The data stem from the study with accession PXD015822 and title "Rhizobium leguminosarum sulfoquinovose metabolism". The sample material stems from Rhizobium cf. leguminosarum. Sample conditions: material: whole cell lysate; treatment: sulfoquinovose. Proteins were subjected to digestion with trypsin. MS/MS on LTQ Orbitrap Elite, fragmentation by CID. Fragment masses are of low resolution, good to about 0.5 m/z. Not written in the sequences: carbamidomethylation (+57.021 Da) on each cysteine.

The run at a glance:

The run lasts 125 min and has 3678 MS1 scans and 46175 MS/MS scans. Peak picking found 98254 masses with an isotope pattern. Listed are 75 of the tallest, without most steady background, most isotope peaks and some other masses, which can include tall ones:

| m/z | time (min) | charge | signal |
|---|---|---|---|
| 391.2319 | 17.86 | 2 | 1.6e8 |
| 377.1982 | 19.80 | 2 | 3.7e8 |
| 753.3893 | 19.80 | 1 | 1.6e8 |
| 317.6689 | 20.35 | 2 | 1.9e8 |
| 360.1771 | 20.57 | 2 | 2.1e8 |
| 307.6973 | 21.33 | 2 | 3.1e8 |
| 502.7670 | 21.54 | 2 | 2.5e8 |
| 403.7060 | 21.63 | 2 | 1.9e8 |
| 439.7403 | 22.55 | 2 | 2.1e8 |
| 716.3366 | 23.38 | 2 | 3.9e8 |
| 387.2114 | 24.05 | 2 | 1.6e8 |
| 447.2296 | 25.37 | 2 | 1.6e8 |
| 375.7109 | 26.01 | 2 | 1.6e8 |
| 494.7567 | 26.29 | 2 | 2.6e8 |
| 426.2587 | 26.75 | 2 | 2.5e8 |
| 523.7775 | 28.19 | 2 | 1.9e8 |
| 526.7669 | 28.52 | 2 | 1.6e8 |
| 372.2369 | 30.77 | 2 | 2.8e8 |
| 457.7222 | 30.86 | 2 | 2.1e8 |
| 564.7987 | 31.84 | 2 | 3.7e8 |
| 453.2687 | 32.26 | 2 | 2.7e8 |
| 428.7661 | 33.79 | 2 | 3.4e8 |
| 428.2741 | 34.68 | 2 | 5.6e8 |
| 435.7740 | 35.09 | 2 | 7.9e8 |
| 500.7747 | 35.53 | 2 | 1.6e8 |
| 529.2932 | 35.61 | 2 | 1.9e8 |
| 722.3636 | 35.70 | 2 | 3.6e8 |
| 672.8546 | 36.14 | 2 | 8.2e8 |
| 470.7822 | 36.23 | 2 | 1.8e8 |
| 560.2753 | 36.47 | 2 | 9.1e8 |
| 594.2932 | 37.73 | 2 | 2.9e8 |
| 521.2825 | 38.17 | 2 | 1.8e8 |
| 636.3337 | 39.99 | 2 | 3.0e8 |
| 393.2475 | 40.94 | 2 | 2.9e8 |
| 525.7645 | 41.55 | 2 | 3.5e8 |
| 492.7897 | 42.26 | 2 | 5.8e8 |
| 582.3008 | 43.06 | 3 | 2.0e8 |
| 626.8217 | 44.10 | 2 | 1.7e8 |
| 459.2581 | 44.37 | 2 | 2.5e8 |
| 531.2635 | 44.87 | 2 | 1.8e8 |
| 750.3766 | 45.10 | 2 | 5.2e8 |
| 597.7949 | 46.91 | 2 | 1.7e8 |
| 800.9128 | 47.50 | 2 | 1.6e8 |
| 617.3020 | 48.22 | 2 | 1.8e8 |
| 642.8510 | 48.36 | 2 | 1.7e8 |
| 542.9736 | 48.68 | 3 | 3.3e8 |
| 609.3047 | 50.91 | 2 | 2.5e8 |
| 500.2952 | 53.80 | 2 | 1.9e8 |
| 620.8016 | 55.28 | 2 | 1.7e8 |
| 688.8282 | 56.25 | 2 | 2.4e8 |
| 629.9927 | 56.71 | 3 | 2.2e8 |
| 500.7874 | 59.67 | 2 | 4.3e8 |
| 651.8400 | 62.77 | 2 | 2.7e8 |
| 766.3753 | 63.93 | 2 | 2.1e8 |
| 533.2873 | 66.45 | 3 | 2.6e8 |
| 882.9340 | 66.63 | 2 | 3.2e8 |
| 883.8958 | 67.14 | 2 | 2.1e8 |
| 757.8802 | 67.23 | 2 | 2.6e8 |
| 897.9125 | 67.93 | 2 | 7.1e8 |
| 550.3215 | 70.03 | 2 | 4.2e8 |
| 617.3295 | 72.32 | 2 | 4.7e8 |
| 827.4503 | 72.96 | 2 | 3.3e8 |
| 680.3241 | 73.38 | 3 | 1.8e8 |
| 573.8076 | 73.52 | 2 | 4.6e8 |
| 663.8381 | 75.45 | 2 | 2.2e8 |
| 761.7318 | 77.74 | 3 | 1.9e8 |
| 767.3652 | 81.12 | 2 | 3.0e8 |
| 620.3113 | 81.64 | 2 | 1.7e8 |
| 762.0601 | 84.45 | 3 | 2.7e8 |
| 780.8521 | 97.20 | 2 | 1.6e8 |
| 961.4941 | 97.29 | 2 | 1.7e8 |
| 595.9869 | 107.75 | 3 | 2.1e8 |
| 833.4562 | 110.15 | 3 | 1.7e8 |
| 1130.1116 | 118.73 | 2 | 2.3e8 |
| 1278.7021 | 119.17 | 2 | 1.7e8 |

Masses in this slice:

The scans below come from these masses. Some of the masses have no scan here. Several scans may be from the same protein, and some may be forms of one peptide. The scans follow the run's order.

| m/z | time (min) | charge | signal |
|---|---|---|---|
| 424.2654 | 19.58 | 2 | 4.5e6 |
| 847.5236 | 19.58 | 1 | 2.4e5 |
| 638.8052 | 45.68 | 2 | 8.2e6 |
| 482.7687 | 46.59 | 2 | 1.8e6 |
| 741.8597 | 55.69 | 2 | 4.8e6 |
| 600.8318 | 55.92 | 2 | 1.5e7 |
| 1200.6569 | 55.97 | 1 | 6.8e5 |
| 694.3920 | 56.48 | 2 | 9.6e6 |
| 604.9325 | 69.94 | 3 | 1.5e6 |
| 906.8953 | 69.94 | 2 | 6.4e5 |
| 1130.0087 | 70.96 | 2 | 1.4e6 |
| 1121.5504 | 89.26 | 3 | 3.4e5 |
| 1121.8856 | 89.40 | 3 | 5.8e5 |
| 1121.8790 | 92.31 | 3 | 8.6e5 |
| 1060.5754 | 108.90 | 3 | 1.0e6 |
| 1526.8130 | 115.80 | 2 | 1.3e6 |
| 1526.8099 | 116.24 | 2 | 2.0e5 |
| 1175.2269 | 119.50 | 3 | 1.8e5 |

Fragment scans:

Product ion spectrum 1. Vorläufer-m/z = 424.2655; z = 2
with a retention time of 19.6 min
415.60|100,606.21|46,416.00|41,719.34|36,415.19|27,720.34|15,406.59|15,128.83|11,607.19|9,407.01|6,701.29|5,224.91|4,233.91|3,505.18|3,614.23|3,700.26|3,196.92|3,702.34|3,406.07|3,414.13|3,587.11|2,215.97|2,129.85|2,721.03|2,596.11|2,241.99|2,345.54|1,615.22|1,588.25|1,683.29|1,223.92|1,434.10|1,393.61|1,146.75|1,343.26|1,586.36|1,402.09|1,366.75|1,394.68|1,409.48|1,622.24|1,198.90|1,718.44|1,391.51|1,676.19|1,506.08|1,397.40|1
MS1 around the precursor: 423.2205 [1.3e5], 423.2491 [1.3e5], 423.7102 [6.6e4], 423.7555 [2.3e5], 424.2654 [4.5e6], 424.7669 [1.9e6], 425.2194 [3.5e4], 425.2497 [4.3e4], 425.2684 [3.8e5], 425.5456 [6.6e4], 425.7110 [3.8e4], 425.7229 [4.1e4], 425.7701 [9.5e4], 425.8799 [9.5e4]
Putative IDs: {"KLTASISK": "99%"}
From: Protein RecA (recA, B5ZRG2, Rhizobium leguminosarum)
Annotated peaks:
ion	m/z
y2	233.91
y5	505.18
y6	606.21
y7	719.34
b4	414.13
b6	614.23
b2-NH3	224.91
precursor-H2O^2	415.60
precursor-NH3^2	416.00
y5 13C	506.08
y6 13C	607.19
b6 13C	615.22
y7 13C	720.34

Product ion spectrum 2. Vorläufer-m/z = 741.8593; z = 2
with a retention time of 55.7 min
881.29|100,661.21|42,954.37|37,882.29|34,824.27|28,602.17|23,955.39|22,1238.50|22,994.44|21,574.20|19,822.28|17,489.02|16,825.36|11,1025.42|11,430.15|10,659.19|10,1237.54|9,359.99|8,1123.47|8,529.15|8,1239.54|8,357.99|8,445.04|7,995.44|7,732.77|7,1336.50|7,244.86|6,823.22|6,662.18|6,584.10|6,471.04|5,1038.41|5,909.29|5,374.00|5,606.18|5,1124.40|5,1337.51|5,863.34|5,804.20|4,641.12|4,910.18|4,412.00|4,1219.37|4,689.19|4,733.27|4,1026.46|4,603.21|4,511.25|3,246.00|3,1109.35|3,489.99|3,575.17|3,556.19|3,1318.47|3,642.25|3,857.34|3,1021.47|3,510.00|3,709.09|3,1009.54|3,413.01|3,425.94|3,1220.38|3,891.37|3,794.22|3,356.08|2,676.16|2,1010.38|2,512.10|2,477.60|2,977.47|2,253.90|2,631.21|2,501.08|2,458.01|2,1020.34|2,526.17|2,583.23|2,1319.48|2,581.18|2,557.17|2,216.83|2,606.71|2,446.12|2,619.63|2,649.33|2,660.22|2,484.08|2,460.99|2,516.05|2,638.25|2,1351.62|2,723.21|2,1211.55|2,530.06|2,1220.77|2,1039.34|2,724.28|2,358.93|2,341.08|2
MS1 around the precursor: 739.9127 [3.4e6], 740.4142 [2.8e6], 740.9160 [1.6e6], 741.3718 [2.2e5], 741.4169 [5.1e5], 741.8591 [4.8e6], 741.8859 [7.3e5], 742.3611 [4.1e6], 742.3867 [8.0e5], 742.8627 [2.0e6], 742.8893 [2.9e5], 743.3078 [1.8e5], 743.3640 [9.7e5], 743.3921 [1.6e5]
Putative IDs: {"MLDELGYSEAQVK": "99%"}
From: Cytochrome c1 (EHI47_20955, A0A444HV36, Rhizobium leguminosarum)
Annotated peaks:
ion	m/z
y3	374.00
y4	445.04
y5	574.20
y6	661.21
y7	824.27
y8	881.29
y9	994.44
y10	1123.47
y11	1238.50
b3	359.99
b4	489.02
b5	602.17
b6	659.19
b7	822.28
b8	909.29
b9	1038.41
b10	1109.35
b11	1237.54
b12	1336.50
y3-H2O	356.08
y5-H2O	556.19
y8-H2O	863.34
y9-NH3	977.47
b4-H2O	471.04
b5-H2O	584.10
b6-H2O	641.12
b7-H2O	804.20
b8-H2O	891.37
b9-H2O	1020.34
b11-H2O	1219.37
b12-H2O	1318.47
a6	631.21
a7	794.22
precursor-H2O^2	732.77
y4 13C	446.12
b4 13C	489.99
y5 13C	575.17
b5 13C	603.21
b6 13C	660.22
y6 13C	662.18
b7 13C	823.22
y7 13C	825.36
y8 13C	882.29
y9 13C	995.44
b9 13C	1039.34
y10 13C	1124.40
y11 13C	1239.54
b12 13C	1337.51

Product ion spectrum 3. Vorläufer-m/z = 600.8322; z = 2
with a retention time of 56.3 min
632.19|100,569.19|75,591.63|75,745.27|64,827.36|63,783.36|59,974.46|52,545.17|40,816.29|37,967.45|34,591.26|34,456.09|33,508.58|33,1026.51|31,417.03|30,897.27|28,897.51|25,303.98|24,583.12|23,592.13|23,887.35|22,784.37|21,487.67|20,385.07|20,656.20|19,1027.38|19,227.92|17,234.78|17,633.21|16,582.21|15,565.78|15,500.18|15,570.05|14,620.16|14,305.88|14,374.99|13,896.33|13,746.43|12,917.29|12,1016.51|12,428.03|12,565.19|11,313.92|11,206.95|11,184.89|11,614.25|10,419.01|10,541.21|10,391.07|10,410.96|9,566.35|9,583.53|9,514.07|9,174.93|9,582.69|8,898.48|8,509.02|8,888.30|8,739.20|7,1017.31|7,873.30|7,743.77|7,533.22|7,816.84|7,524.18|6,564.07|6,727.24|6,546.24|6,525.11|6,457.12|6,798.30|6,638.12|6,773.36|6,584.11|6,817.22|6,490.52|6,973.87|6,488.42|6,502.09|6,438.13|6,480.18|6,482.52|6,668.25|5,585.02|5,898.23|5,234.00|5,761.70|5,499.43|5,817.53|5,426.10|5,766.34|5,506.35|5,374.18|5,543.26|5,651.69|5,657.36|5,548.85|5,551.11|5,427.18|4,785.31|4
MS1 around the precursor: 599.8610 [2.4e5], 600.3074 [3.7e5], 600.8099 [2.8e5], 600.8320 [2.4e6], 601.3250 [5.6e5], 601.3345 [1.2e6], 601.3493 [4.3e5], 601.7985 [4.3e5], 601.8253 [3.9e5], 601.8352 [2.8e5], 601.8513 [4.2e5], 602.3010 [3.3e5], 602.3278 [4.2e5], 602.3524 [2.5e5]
Putative IDs: {"ALEAALSQIER": "99%"}
From: Protein RecA (recA, B5ZRG2, Rhizobium leguminosarum)
Annotated peaks:
ion	m/z
y1	174.93
y2	303.98
y3	417.03
y4	545.17
y5	632.19
y6	745.27
y7	816.29
y8	887.35
y9	1016.51
y9^2	508.58
y10^2	565.19
b2	184.89
b3	313.92
b4	385.07
b5	456.09
b6	569.19
b7	656.20
b9	897.27
b10	1026.51
y6-H2O	727.24
y7-H2O	798.30
b5-H2O	438.13
b6-H2O	551.11
b7-H2O	638.12
b8-H2O	766.34
a6	541.21
precursor-H2O^2	591.63
b5 13C	457.12
y4 13C	546.24
b6 13C	570.05
y5 13C	633.21
b7 13C	657.36
y6 13C	746.43
y8 13C	888.30
b10 13C	1027.38

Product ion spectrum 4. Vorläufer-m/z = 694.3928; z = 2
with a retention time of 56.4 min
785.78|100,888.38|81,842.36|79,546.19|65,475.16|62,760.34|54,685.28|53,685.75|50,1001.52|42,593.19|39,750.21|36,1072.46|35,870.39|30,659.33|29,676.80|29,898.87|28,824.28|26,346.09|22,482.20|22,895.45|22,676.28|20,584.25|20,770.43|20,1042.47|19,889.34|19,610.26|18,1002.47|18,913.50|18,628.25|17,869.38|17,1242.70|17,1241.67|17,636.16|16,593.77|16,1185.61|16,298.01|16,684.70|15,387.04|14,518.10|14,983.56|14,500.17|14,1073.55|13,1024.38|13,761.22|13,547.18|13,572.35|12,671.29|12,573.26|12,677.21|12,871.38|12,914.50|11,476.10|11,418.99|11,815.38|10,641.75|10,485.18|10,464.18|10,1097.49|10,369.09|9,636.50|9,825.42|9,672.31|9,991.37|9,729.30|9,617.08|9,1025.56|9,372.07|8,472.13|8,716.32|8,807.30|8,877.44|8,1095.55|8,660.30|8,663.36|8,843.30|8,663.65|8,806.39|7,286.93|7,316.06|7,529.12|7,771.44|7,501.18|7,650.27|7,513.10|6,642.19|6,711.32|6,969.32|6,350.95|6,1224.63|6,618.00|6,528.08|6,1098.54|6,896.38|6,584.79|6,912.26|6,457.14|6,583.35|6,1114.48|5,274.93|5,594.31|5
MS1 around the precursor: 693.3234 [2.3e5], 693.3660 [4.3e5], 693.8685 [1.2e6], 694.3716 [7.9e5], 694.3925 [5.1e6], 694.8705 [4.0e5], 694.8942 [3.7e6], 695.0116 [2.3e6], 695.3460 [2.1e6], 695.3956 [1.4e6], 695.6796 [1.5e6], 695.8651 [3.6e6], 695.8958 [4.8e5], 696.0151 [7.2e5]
Putative IDs: {"TTLALQTIAEAQK": "99%"}
From: Protein RecA (recA, B5ZRG2, Rhizobium leguminosarum)
Annotated peaks:
ion	m/z
y3	346.09
y4	475.16
y5	546.19
y6	659.33
y7	760.34
y8	888.38
y9	1001.52
y10	1072.46
y11	1185.61
y11^2	593.19
b3	316.06
b4	387.04
b5	500.17
b6	628.25
b7	729.30
b8	842.36
b9	913.50
b10	1042.47
b12	1241.67
y4-H2O	457.14
y5-NH3	529.12
y6-NH3	642.19
b3-H2O	298.01
b4-H2O	369.09
b5-H2O	482.20
b6-H2O	610.26
b7-H2O	711.32
b9-H2O	895.45
b10-H2O	1024.38
b11-H2O	1095.55
b12-NH3	1224.63
a5	472.13
precursor-H2O^2	685.28
y4 13C	476.10
y5 13C	547.18
y6 13C	660.30
y7 13C	761.22
b8 13C	843.30
y8 13C	889.34
b9 13C	914.50
y9 13C	1002.47
b10-H2O 13C	1025.56
y10 13C	1073.55

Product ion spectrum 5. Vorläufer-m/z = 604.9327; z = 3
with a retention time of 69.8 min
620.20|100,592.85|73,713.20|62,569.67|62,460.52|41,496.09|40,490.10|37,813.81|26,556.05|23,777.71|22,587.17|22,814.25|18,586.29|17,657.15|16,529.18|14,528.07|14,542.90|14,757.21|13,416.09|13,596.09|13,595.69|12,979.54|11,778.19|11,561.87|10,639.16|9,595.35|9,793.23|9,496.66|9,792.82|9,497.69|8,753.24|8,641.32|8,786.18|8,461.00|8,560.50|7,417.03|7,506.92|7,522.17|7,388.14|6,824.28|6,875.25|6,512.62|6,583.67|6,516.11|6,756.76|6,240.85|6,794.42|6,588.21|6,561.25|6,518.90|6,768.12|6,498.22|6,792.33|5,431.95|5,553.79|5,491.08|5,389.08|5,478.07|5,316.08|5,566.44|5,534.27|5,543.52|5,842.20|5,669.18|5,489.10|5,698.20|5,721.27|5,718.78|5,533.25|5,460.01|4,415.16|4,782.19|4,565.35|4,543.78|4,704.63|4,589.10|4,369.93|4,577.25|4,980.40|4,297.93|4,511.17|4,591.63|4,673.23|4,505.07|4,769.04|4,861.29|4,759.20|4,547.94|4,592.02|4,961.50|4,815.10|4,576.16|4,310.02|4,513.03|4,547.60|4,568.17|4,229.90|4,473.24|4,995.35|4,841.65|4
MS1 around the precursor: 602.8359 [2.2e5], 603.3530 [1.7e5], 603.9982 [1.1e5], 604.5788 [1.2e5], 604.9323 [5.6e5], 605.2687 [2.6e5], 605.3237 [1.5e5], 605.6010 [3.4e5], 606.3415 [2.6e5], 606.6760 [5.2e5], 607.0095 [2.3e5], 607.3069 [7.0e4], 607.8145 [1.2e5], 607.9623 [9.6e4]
Putative IDs: {"EEEWTFAGPFGHYDK": "99%"}
From: Cytochrome c1 (EHI47_20955, A0A444HV36, Rhizobium leguminosarum)
Annotated peaks:
ion	m/z
y8^2	460.52
y9^2	496.09
y10^2	569.67
y11^2	620.20
y12^2	713.20
y13^2	777.71
b3	388.14
b5-H2O	657.15

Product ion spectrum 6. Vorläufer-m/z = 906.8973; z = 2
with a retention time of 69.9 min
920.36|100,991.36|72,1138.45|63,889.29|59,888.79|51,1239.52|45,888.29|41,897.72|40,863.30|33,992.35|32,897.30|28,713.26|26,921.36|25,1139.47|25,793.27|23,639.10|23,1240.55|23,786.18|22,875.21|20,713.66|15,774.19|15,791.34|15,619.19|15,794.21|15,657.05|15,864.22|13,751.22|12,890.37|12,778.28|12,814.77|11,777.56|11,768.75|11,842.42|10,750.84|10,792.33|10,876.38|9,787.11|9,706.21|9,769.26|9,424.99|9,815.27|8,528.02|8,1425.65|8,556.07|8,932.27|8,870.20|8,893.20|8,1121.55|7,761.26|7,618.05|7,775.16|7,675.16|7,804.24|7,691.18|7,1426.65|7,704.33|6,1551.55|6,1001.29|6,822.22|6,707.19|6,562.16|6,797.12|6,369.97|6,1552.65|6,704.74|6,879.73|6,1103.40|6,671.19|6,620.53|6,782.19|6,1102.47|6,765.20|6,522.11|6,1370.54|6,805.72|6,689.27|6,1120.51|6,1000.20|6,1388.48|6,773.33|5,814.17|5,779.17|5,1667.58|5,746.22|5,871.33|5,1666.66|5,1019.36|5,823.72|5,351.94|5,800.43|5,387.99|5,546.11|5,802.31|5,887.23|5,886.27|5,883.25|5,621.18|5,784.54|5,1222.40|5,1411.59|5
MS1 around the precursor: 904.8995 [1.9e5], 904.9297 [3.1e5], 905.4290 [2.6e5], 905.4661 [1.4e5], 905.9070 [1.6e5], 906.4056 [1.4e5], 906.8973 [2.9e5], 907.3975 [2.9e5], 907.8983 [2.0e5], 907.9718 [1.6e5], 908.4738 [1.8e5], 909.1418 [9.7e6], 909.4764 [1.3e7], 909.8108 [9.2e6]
Putative IDs: {"EEEWTFAGPFGHYDK": "99%"}
From: Cytochrome c1 (EHI47_20955, A0A444HV36, Rhizobium leguminosarum)
Annotated peaks:
ion	m/z
y3	424.99
y4	562.16
y5	619.19
y7	863.30
y8	920.36
y9	991.36
y10	1138.45
y11	1239.52
y12	1425.65
y12^2	713.26
y13^2	778.28
y14^2	842.42
b3	387.99
b5	675.16
b6	822.22
b7	893.20
b12	1388.48
b13	1551.55
y10-H2O	1120.51
y11-NH3	1222.40
y13-H2O^2	768.75
b3-H2O	369.97
b4-H2O	556.07
b5-H2O	657.05
b6-H2O	804.24
b7-H2O	875.21
b8-H2O	932.27
b12-H2O	1370.54
a4	546.11
a9	1019.36
precursor-H2O^2	897.72
y7 13C	864.22
b7-H2O 13C	876.38
y8 13C	921.36
y9 13C	992.35
y10 13C	1139.47
y11 13C	1240.55
y12 13C	1426.65
b13 13C	1552.65

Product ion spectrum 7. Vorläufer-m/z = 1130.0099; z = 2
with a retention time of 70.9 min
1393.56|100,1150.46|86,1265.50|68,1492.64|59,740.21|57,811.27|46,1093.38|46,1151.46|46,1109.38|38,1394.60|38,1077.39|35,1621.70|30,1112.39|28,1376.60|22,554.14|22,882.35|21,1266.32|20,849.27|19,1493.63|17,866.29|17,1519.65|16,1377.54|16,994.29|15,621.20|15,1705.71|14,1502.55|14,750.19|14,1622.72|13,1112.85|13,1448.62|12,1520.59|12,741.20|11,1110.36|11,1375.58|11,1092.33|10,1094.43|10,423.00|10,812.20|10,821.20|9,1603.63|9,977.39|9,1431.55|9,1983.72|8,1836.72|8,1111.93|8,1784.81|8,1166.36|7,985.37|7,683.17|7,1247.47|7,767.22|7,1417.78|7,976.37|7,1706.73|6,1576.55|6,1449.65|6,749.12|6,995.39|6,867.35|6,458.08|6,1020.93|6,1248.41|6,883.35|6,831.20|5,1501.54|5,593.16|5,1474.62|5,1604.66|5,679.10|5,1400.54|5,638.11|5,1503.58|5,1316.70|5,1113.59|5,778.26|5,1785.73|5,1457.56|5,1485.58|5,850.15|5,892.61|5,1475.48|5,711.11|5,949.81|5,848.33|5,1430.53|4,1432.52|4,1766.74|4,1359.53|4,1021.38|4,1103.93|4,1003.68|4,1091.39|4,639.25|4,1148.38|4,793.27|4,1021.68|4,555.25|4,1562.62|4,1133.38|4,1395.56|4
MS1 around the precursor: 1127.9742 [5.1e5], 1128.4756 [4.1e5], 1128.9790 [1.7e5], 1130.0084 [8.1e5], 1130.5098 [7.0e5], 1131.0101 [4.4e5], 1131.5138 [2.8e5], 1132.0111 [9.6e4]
Putative IDs: {"AFAANYEVQDGPNAAGEMFTR": "99%"}
From: Cytochrome c1 (EHI47_20955, A0A444HV36, Rhizobium leguminosarum)
Annotated peaks:
ion	m/z
y4	554.14
y5	683.17
y6	740.21
y7	811.27
y8	882.35
y10	1093.38
y11	1150.46
y12	1265.50
y13	1393.56
y14	1492.64
y15	1621.70
y16	1784.81
y17^2	949.81
y18^2	985.37
y19^2	1020.93
b6	638.11
b7	767.22
b8	866.29
b9	994.29
b10	1109.38
b11	1166.36
b13	1377.54
b14	1448.62
b15	1519.65
b16	1576.55
b17	1705.71
b18	1836.72
b19	1983.72
y7-H2O	793.27
y11-NH3	1133.38
y12-H2O	1247.47
y13-H2O	1375.58
y13-NH3	1376.60
y14-H2O	1474.62
y15-H2O	1603.63
y16-H2O	1766.74
b5-NH3	458.08
b6-NH3	621.20
b7-NH3	750.19
b8-H2O	848.33
b8-NH3	849.27
b9-H2O	976.37
b9-NH3	977.39
b10-H2O	1091.39
b10-NH3	1092.33
b11-H2O	1148.38
b13-H2O	1359.53
b14-H2O	1430.53
b14-NH3	1431.55
b15-H2O	1501.54
b15-NH3	1502.55
y4 13C	555.25
y6 13C	741.20
y7 13C	812.20
b8-NH3 13C	850.15
b8 13C	867.35
y8 13C	883.35
b9 13C	995.39
b10 13C	1110.36
y11 13C	1151.46
y12 13C	1266.32
y13 13C	1394.60
b14-NH3 13C	1432.52
b14 13C	1449.65
y14-H2O 13C	1475.48
y14 13C	1493.63
b15-NH3 13C	1503.58
b15 13C	1520.59
y15 13C	1622.72
b17 13C	1706.73
y16 13C	1785.73

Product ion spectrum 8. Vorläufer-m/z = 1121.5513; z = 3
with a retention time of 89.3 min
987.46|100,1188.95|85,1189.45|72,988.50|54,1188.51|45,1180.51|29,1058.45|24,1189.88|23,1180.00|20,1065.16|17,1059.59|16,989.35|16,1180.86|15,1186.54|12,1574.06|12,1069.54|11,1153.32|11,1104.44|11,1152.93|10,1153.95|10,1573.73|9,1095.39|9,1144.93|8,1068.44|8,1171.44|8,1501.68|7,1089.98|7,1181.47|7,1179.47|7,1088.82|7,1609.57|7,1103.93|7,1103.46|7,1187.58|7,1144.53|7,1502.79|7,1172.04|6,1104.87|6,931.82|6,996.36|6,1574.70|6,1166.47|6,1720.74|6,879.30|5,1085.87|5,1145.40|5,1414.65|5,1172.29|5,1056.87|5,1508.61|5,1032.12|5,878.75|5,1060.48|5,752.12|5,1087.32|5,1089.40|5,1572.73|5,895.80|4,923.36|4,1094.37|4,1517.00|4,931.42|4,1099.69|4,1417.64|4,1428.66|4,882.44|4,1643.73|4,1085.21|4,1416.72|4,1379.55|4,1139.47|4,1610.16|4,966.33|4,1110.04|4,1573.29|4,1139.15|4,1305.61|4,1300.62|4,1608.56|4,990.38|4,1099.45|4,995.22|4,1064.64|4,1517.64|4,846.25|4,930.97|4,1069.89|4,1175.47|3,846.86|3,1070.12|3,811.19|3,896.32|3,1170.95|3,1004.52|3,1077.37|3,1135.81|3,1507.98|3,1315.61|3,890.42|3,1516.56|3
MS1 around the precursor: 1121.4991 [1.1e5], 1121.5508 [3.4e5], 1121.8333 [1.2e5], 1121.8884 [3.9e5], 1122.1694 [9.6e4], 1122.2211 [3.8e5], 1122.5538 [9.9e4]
Putative IDs: {"AVPSDHFPAPFPNAEAAAASNNGAAPPDFSLIAK": "90%"}
From: Cytochrome c1 (EHI47_20955, A0A444HV36, Rhizobium leguminosarum)
Annotated peaks:
ion	m/z
y8	890.42
y9	987.46
y10	1058.45
y12	1186.54
y13	1300.62
y14	1414.65
y15	1501.68
y16	1572.73
y17	1643.73
y32^3	1065.16
b11	1166.47
b24^2	1153.32
b25^2	1188.95
b32^2	1573.73
b25-NH3^2 or b25-H2O^2	1180.00
y9 13C	988.50
y10 13C	1059.59
y12 13C	1187.58
y15 13C	1502.79

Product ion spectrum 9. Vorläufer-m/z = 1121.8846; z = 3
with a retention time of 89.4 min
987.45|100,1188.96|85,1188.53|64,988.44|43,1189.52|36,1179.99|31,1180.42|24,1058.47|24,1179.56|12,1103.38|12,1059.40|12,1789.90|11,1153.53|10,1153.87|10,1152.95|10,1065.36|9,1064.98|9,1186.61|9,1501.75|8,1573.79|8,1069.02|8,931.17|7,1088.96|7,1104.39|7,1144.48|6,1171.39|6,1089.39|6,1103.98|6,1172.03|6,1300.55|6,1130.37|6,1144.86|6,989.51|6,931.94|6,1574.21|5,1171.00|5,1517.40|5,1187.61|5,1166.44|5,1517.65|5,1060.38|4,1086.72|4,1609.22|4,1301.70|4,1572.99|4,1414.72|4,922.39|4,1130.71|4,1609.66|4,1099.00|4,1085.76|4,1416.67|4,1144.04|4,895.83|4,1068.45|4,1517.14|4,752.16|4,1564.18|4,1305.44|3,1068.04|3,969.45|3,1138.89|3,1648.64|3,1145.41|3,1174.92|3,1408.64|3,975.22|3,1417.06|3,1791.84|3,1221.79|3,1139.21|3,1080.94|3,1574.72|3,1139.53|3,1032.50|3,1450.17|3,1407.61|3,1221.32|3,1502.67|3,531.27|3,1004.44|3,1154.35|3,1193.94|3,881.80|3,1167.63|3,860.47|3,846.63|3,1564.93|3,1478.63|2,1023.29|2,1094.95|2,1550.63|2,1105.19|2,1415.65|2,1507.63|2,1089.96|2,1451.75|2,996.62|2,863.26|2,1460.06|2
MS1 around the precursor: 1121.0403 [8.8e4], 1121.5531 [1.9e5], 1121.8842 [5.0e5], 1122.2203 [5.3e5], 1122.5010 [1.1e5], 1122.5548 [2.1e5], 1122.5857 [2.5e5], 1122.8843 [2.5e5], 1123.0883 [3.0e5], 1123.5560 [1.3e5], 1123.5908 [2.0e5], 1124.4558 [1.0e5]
Putative IDs: {"AVPSDHFPAPFPNAEAAAASNNGAAPPDFSLIAK selected as M+1": "60%", "AVPSDHFPAPFPNAEAAAASNN[Deamidated]GAAPPDFSLIAK": "15%", "AVPSDHFPAPFPN[Deamidated]AEAAAASNNGAAPPDFSLIAK": "10%"}
From: Cytochrome c1 (EHI47_20955, A0A444HV36, Rhizobium leguminosarum)
Annotated peaks (best match):
ion	m/z
y5	531.27
y9	987.45
y10	1058.47
y12	1186.61
y13	1300.55
y14	1414.72
y15	1501.75
y23^2	1099.00
y32^3	1064.98
b9	922.39
b11	1166.44
b16	1648.64
b17^2	860.47
b22^2	1088.96
b24^2	1153.53
b25^2	1188.96
b29^2	1416.67
y9-H2O	969.45
b25-H2O^2	1179.56
y9 13C	988.44
y10 13C	1059.40
b11 13C	1167.63
y12 13C	1187.61
y13 13C	1301.70
y14 13C	1415.65
y15 13C	1502.67

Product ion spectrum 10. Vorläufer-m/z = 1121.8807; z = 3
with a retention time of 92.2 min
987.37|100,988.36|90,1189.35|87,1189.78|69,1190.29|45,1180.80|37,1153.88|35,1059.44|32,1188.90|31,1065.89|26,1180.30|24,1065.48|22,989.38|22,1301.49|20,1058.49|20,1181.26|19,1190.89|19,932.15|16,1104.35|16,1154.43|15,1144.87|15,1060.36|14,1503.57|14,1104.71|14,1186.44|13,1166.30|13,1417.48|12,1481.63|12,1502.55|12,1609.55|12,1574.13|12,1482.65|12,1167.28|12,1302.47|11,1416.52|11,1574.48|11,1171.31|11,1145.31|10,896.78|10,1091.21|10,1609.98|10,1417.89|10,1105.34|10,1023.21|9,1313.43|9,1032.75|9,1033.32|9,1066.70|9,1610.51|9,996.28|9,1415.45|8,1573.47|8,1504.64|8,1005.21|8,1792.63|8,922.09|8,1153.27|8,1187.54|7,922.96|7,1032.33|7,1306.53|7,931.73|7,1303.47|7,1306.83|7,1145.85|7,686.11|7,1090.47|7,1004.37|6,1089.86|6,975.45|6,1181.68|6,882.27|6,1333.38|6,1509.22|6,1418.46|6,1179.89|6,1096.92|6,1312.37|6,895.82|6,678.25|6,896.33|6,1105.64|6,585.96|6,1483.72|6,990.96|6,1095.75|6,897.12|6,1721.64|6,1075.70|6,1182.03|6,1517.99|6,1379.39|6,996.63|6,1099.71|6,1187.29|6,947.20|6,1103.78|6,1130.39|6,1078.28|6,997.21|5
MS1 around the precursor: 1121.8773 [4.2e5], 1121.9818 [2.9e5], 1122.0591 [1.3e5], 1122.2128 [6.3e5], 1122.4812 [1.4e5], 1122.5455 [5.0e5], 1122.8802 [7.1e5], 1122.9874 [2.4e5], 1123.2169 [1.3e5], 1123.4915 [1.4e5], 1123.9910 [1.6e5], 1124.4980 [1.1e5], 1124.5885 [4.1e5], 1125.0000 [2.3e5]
Compared with scan 8, this peptide measures about 0.99 Da heavier. Recurring here: that scan's b11, b25^2, b32^2, y9, y10 and y12.
Putative IDs: {"AVPSDHFPAPFPNAEAAAASNN[Deamidated]GAAPPDFSLIAK": "75%", "AVPSDHFPAPFPN[Deamidated]AEAAAASNNGAAPPDFSLIAK": "5%"}
From: Cytochrome c1 (EHI47_20955, A0A444HV36, Rhizobium leguminosarum), if the peptide is right
Annotated peaks (best match):
ion	m/z
y6	678.25
y9	987.37
y10	1058.49
y12	1186.44
y13	1301.49
y14	1415.45
y15	1502.55
y31^3	1032.75
b11	1166.30
b18^2	895.82
b24^2	1153.88
b25^2	1189.35
b29^2	1417.48
b32^2	1574.13
b33^2	1609.55
b11 13C	1167.28
y12 13C	1187.29
y13 13C	1302.47
y15 13C	1503.57

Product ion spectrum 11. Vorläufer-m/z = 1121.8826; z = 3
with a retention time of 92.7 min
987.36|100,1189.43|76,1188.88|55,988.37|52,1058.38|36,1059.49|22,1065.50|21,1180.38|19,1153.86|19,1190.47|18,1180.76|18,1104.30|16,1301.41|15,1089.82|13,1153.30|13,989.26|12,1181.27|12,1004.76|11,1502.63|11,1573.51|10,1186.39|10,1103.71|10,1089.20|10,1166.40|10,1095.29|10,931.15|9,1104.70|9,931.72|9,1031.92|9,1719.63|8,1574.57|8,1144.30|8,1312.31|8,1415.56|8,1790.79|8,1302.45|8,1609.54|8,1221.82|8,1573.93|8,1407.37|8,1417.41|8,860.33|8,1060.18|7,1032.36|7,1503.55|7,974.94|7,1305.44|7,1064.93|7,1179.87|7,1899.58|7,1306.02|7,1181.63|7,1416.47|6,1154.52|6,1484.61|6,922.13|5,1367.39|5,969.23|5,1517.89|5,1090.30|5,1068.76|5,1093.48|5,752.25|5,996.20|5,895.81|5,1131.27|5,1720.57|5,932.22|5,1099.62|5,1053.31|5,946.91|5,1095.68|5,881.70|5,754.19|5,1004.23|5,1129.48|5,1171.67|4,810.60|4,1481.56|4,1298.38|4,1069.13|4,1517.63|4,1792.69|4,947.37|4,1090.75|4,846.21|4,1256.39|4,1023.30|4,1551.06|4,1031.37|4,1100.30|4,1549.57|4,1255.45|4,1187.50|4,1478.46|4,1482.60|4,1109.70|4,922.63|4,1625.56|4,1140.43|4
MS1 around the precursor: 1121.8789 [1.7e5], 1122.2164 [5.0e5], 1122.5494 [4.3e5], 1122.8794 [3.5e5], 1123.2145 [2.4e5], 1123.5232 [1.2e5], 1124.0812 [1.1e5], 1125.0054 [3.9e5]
Compared with scan 8, the neutral mass is about 0.99 Da heavier. The peaks in common include scan 8's b11, b25^2, y9, y10 and y12.
Putative IDs: {"AVPSDHFPAPFPNAEAAAASNN[Deamidated]GAAPPDFSLIAK": "80%"}
From: Cytochrome c1 (EHI47_20955, A0A444HV36, Rhizobium leguminosarum), if the peptide is right
Annotated peaks:
ion	m/z
y9	987.36
y10	1058.38
y11	1129.48
y12	1186.39
y13	1301.41
y14	1415.56
y15	1502.63
y16	1573.51
y27^2	1305.44
b7	754.19
b11	1166.40
b17	1719.63
b17^2	860.33
b18	1790.79
b18^2	895.81
b19^2	931.15
b20^2	974.94
b21^2	1031.92
b22^2	1089.82
b24^2	1153.86
b25^2	1189.43
y15-H2O	1484.61
b24-H2O^2	1144.30
b25-NH3^2 or b25-H2O^2	1180.38
y9 13C	988.37
y10 13C	1059.49
y12 13C	1187.50
y13 13C	1302.45
y14 13C	1416.47
y15 13C	1503.55
b17 13C	1720.57

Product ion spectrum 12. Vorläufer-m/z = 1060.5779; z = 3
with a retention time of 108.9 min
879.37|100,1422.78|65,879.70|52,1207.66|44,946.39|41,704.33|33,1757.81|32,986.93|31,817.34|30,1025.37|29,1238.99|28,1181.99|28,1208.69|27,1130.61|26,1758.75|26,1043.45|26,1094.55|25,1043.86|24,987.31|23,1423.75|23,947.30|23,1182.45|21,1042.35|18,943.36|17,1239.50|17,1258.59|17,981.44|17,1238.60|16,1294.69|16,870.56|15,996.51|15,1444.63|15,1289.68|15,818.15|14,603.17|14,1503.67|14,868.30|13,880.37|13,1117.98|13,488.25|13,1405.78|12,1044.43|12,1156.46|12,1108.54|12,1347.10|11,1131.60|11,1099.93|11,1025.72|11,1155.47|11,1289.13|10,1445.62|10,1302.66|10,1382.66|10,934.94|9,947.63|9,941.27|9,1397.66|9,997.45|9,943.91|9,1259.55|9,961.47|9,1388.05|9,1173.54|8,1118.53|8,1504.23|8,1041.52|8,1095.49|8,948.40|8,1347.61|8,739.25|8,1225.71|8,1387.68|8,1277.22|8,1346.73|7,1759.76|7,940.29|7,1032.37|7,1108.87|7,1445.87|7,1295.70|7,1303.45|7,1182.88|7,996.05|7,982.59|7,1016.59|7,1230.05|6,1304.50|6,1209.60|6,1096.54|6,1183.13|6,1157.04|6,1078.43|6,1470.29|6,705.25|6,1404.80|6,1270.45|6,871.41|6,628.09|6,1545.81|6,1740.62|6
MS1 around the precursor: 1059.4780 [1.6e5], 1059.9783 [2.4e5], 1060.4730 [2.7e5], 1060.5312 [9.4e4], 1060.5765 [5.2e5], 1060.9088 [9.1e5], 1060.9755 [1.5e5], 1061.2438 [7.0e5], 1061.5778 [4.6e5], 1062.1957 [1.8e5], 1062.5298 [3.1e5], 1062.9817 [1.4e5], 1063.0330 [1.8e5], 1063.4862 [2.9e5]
Putative IDs: {"KLGVDLQNLLISQPDTGEQALEITDTLVR": "99%"}
From: Protein RecA (recA, B5ZRG2, Rhizobium leguminosarum)
Annotated peaks:
ion	m/z
y4	488.25
y5	603.17
y6	704.33
y7	817.34
y8	946.39
y10	1130.61
y11	1258.59
y12	1387.68
y13	1444.63
y14	1545.81
y16	1757.81
y16^2	879.37
y17^2	943.36
y18^2	986.93
y19^2	1043.45
y20^2	1099.93
y21^2	1156.46
b9	981.44
b10	1094.55
b11	1207.66
b12	1294.69
b13	1422.78
b18^2	961.47
b19^2	1025.37
b22^2	1181.99
b23^2	1238.60
b24^2	1289.68
b25^2	1347.10
b26^2	1397.66
y9-H2O	1041.52
y16-H2O^2	870.56
y25-H2O^2	1382.66
b13-H2O	1404.80
b13-NH3	1405.78
b19-H2O^2	1016.59
b21-H2O^2	1108.54
b16^2 or b8	868.30
y6 13C	705.25
y8 13C	947.30
b9 13C	982.59
b10 13C	1095.49
y10 13C	1131.60
b11 13C	1208.69
y11 13C	1259.55
b12 13C	1295.70
b13 13C	1423.75
y13 13C	1445.62
y16 13C	1758.75

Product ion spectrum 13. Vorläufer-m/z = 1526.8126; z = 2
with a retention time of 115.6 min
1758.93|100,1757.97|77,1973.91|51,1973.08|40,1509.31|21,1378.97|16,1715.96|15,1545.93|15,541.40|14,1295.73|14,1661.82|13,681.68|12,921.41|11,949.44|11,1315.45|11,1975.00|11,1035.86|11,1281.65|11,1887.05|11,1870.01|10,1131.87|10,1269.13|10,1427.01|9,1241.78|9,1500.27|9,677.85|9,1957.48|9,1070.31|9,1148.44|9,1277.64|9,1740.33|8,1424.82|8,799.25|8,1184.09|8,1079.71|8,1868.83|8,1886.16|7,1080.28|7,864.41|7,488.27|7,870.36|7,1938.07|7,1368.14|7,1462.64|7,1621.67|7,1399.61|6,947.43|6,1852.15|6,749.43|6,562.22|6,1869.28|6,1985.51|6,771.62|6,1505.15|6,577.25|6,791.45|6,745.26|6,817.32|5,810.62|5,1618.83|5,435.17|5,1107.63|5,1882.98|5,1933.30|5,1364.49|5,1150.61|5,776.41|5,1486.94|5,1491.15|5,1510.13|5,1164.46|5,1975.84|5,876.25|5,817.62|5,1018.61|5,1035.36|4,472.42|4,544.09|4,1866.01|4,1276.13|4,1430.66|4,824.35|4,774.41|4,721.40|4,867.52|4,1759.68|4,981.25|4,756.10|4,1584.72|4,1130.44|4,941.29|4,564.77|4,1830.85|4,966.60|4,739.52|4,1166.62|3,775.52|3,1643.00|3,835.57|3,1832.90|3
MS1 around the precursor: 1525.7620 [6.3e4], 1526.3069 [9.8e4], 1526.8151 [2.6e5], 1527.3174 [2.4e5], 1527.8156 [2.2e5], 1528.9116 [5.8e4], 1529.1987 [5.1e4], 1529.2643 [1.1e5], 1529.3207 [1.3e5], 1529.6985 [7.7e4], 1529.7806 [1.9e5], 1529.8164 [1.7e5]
Putative IDs: {"LGVDLQNLLISQPDTGEQALEITDTLVR selected as M+1": "55%", "LGVDLQNLLISQ[Deamidated]PDTGEQALEITDTLVR": "10%"}
From: Protein RecA (recA, B5ZRG2, Rhizobium leguminosarum), if the peptide is right
Annotated peaks (best match):
ion	m/z
y4	488.27
y7	817.62
y14	1545.93
y16	1757.97
y17	1886.16
y18	1973.08
b9	966.60
b10	1079.71
b11	1166.62
y11-NH3	1241.78
y15-H2O	1643.00
b8-H2O	835.57
b9-NH3	949.44
b12-NH3 or y23^2	1277.64
y16 13C	1758.93
y17 13C	1887.05
y18 13C	1973.91

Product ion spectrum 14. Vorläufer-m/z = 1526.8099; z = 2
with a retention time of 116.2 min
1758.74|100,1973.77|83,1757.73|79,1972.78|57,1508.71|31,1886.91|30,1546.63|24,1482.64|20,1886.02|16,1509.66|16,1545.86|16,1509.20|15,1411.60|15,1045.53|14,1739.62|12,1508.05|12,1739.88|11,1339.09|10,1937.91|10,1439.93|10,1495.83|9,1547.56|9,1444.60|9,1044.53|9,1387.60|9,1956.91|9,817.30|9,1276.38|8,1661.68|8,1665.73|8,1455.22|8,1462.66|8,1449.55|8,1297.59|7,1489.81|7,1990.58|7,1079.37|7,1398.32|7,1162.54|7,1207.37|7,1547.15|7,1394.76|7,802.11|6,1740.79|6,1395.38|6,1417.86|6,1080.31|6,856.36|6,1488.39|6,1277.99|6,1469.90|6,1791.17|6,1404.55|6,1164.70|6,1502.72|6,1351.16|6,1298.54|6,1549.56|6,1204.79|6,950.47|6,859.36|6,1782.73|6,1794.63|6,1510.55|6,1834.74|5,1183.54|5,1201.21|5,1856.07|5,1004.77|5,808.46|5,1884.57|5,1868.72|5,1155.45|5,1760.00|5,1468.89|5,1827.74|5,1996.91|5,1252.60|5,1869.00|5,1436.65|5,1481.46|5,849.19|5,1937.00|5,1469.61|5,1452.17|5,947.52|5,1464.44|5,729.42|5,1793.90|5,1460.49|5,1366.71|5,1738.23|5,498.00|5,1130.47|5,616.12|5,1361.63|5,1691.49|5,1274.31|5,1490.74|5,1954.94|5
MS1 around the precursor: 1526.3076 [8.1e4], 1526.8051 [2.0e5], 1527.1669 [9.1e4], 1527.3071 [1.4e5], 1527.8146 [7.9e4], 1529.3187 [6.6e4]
Putative IDs: {"LGVDLENLLISQPDTGEQALEITDTLVR": "40%", "LGVDLQN[Deamidated]LLISQPDTGEQALEITDTLVR": "20%", "LGVDLQNLLISQPDTGEQALEITDTLVR selected as M+1": "20%"}
Annotated peaks (best match):
ion	m/z
y7	817.30
y10	1130.47
y12	1387.60
y13	1444.60
y14	1545.86
y16	1757.73
y17	1886.02
y18	1972.78
b16	1665.73
y16-H2O	1739.62
y17-NH3	1868.72
y18-H2O	1954.94
b9-NH3	950.47
b14-H2O	1489.81
y16 13C	1758.74
y18 13C	1973.77

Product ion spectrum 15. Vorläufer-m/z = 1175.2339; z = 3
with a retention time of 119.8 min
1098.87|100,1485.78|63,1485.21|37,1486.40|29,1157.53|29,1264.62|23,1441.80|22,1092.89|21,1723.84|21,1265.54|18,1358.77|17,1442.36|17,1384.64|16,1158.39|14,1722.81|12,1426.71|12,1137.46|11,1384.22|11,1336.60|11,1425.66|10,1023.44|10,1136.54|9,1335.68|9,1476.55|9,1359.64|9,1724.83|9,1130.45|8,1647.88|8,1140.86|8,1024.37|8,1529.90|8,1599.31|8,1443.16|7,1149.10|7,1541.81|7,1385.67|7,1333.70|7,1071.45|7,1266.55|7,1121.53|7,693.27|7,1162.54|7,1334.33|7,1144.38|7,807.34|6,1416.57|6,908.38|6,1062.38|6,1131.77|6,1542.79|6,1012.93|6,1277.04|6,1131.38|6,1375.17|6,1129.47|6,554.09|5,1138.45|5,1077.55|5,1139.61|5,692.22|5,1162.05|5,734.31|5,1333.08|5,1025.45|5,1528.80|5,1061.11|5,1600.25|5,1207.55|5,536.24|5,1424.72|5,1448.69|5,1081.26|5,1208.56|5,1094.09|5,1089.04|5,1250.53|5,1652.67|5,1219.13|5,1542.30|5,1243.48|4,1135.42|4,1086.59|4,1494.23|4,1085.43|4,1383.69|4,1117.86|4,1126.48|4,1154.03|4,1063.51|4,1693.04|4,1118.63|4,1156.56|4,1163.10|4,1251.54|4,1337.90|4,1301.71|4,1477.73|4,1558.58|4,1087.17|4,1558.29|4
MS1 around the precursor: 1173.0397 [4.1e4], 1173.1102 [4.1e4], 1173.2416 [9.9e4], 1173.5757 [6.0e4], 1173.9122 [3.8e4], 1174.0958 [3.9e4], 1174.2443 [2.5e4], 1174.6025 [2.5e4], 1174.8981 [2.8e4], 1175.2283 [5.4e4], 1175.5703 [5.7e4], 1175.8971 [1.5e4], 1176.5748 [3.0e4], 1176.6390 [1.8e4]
Putative IDs: unidentified

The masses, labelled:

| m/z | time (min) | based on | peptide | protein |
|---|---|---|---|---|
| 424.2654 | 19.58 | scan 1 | KLTASISK | recA |
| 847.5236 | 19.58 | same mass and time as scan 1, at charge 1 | KLTASISK | recA |
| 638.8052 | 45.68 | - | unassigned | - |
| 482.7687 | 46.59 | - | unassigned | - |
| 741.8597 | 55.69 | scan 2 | MLDELGYSEAQVK | Cytochrome c1 (A0A444HV36) |
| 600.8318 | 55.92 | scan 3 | ALEAALSQIER | recA |
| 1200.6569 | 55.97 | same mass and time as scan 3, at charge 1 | ALEAALSQIER | recA |
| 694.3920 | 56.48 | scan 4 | TTLALQTIAEAQK | recA |
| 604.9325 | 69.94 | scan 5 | EEEWTFAGPFGHYDK | Cytochrome c1 (A0A444HV36) |
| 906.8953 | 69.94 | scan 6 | EEEWTFAGPFGHYDK | Cytochrome c1 (A0A444HV36) |
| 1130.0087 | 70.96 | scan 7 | AFAANYEVQDGPNAAGEMFTR | Cytochrome c1 (A0A444HV36) |
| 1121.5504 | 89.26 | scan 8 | AVPSDHFPAPFPNAEAAAASNNGAAPPDFSLIAK | Cytochrome c1 (A0A444HV36) |
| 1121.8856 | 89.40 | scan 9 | AVPSDHFPAPFPNAEAAAASNNGAAPPDFSLIAK selected as M+1 (uncertain) | Cytochrome c1 (A0A444HV36) |
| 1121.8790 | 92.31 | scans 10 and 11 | AVPSDHFPAPFPNAEAAAASNN[Deamidated]GAAPPDFSLIAK (uncertain) | Cytochrome c1 (A0A444HV36), if the peptide is right |
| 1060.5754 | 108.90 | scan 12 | KLGVDLQNLLISQPDTGEQALEITDTLVR | recA |
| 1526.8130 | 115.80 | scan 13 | LGVDLQNLLISQPDTGEQALEITDTLVR selected as M+1 (uncertain) | recA, if the peptide is right |
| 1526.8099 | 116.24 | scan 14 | LGVDLENLLISQPDTGEQALEITDTLVR (only a guess) | - |
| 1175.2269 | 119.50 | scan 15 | unassigned | - |

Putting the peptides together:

- Scans 1, 3, 4 and 12: 4 peptides of Protein RecA (recA, B5ZRG2, Rhizobium leguminosarum). These scans cover residues 19-29, 84-96, 117-145 and 188-195 of its 362 residues. Scan 13 may belong here too.
- Scans 2, 5, 6, 7, 8 and 9: 4 peptides of Cytochrome c1 (EHI47_20955, A0A444HV36, Rhizobium leguminosarum). These scans cover residues 52-66, 93-126 and 128-161 of its 294 residues. Scans 10 and 11 may belong here too.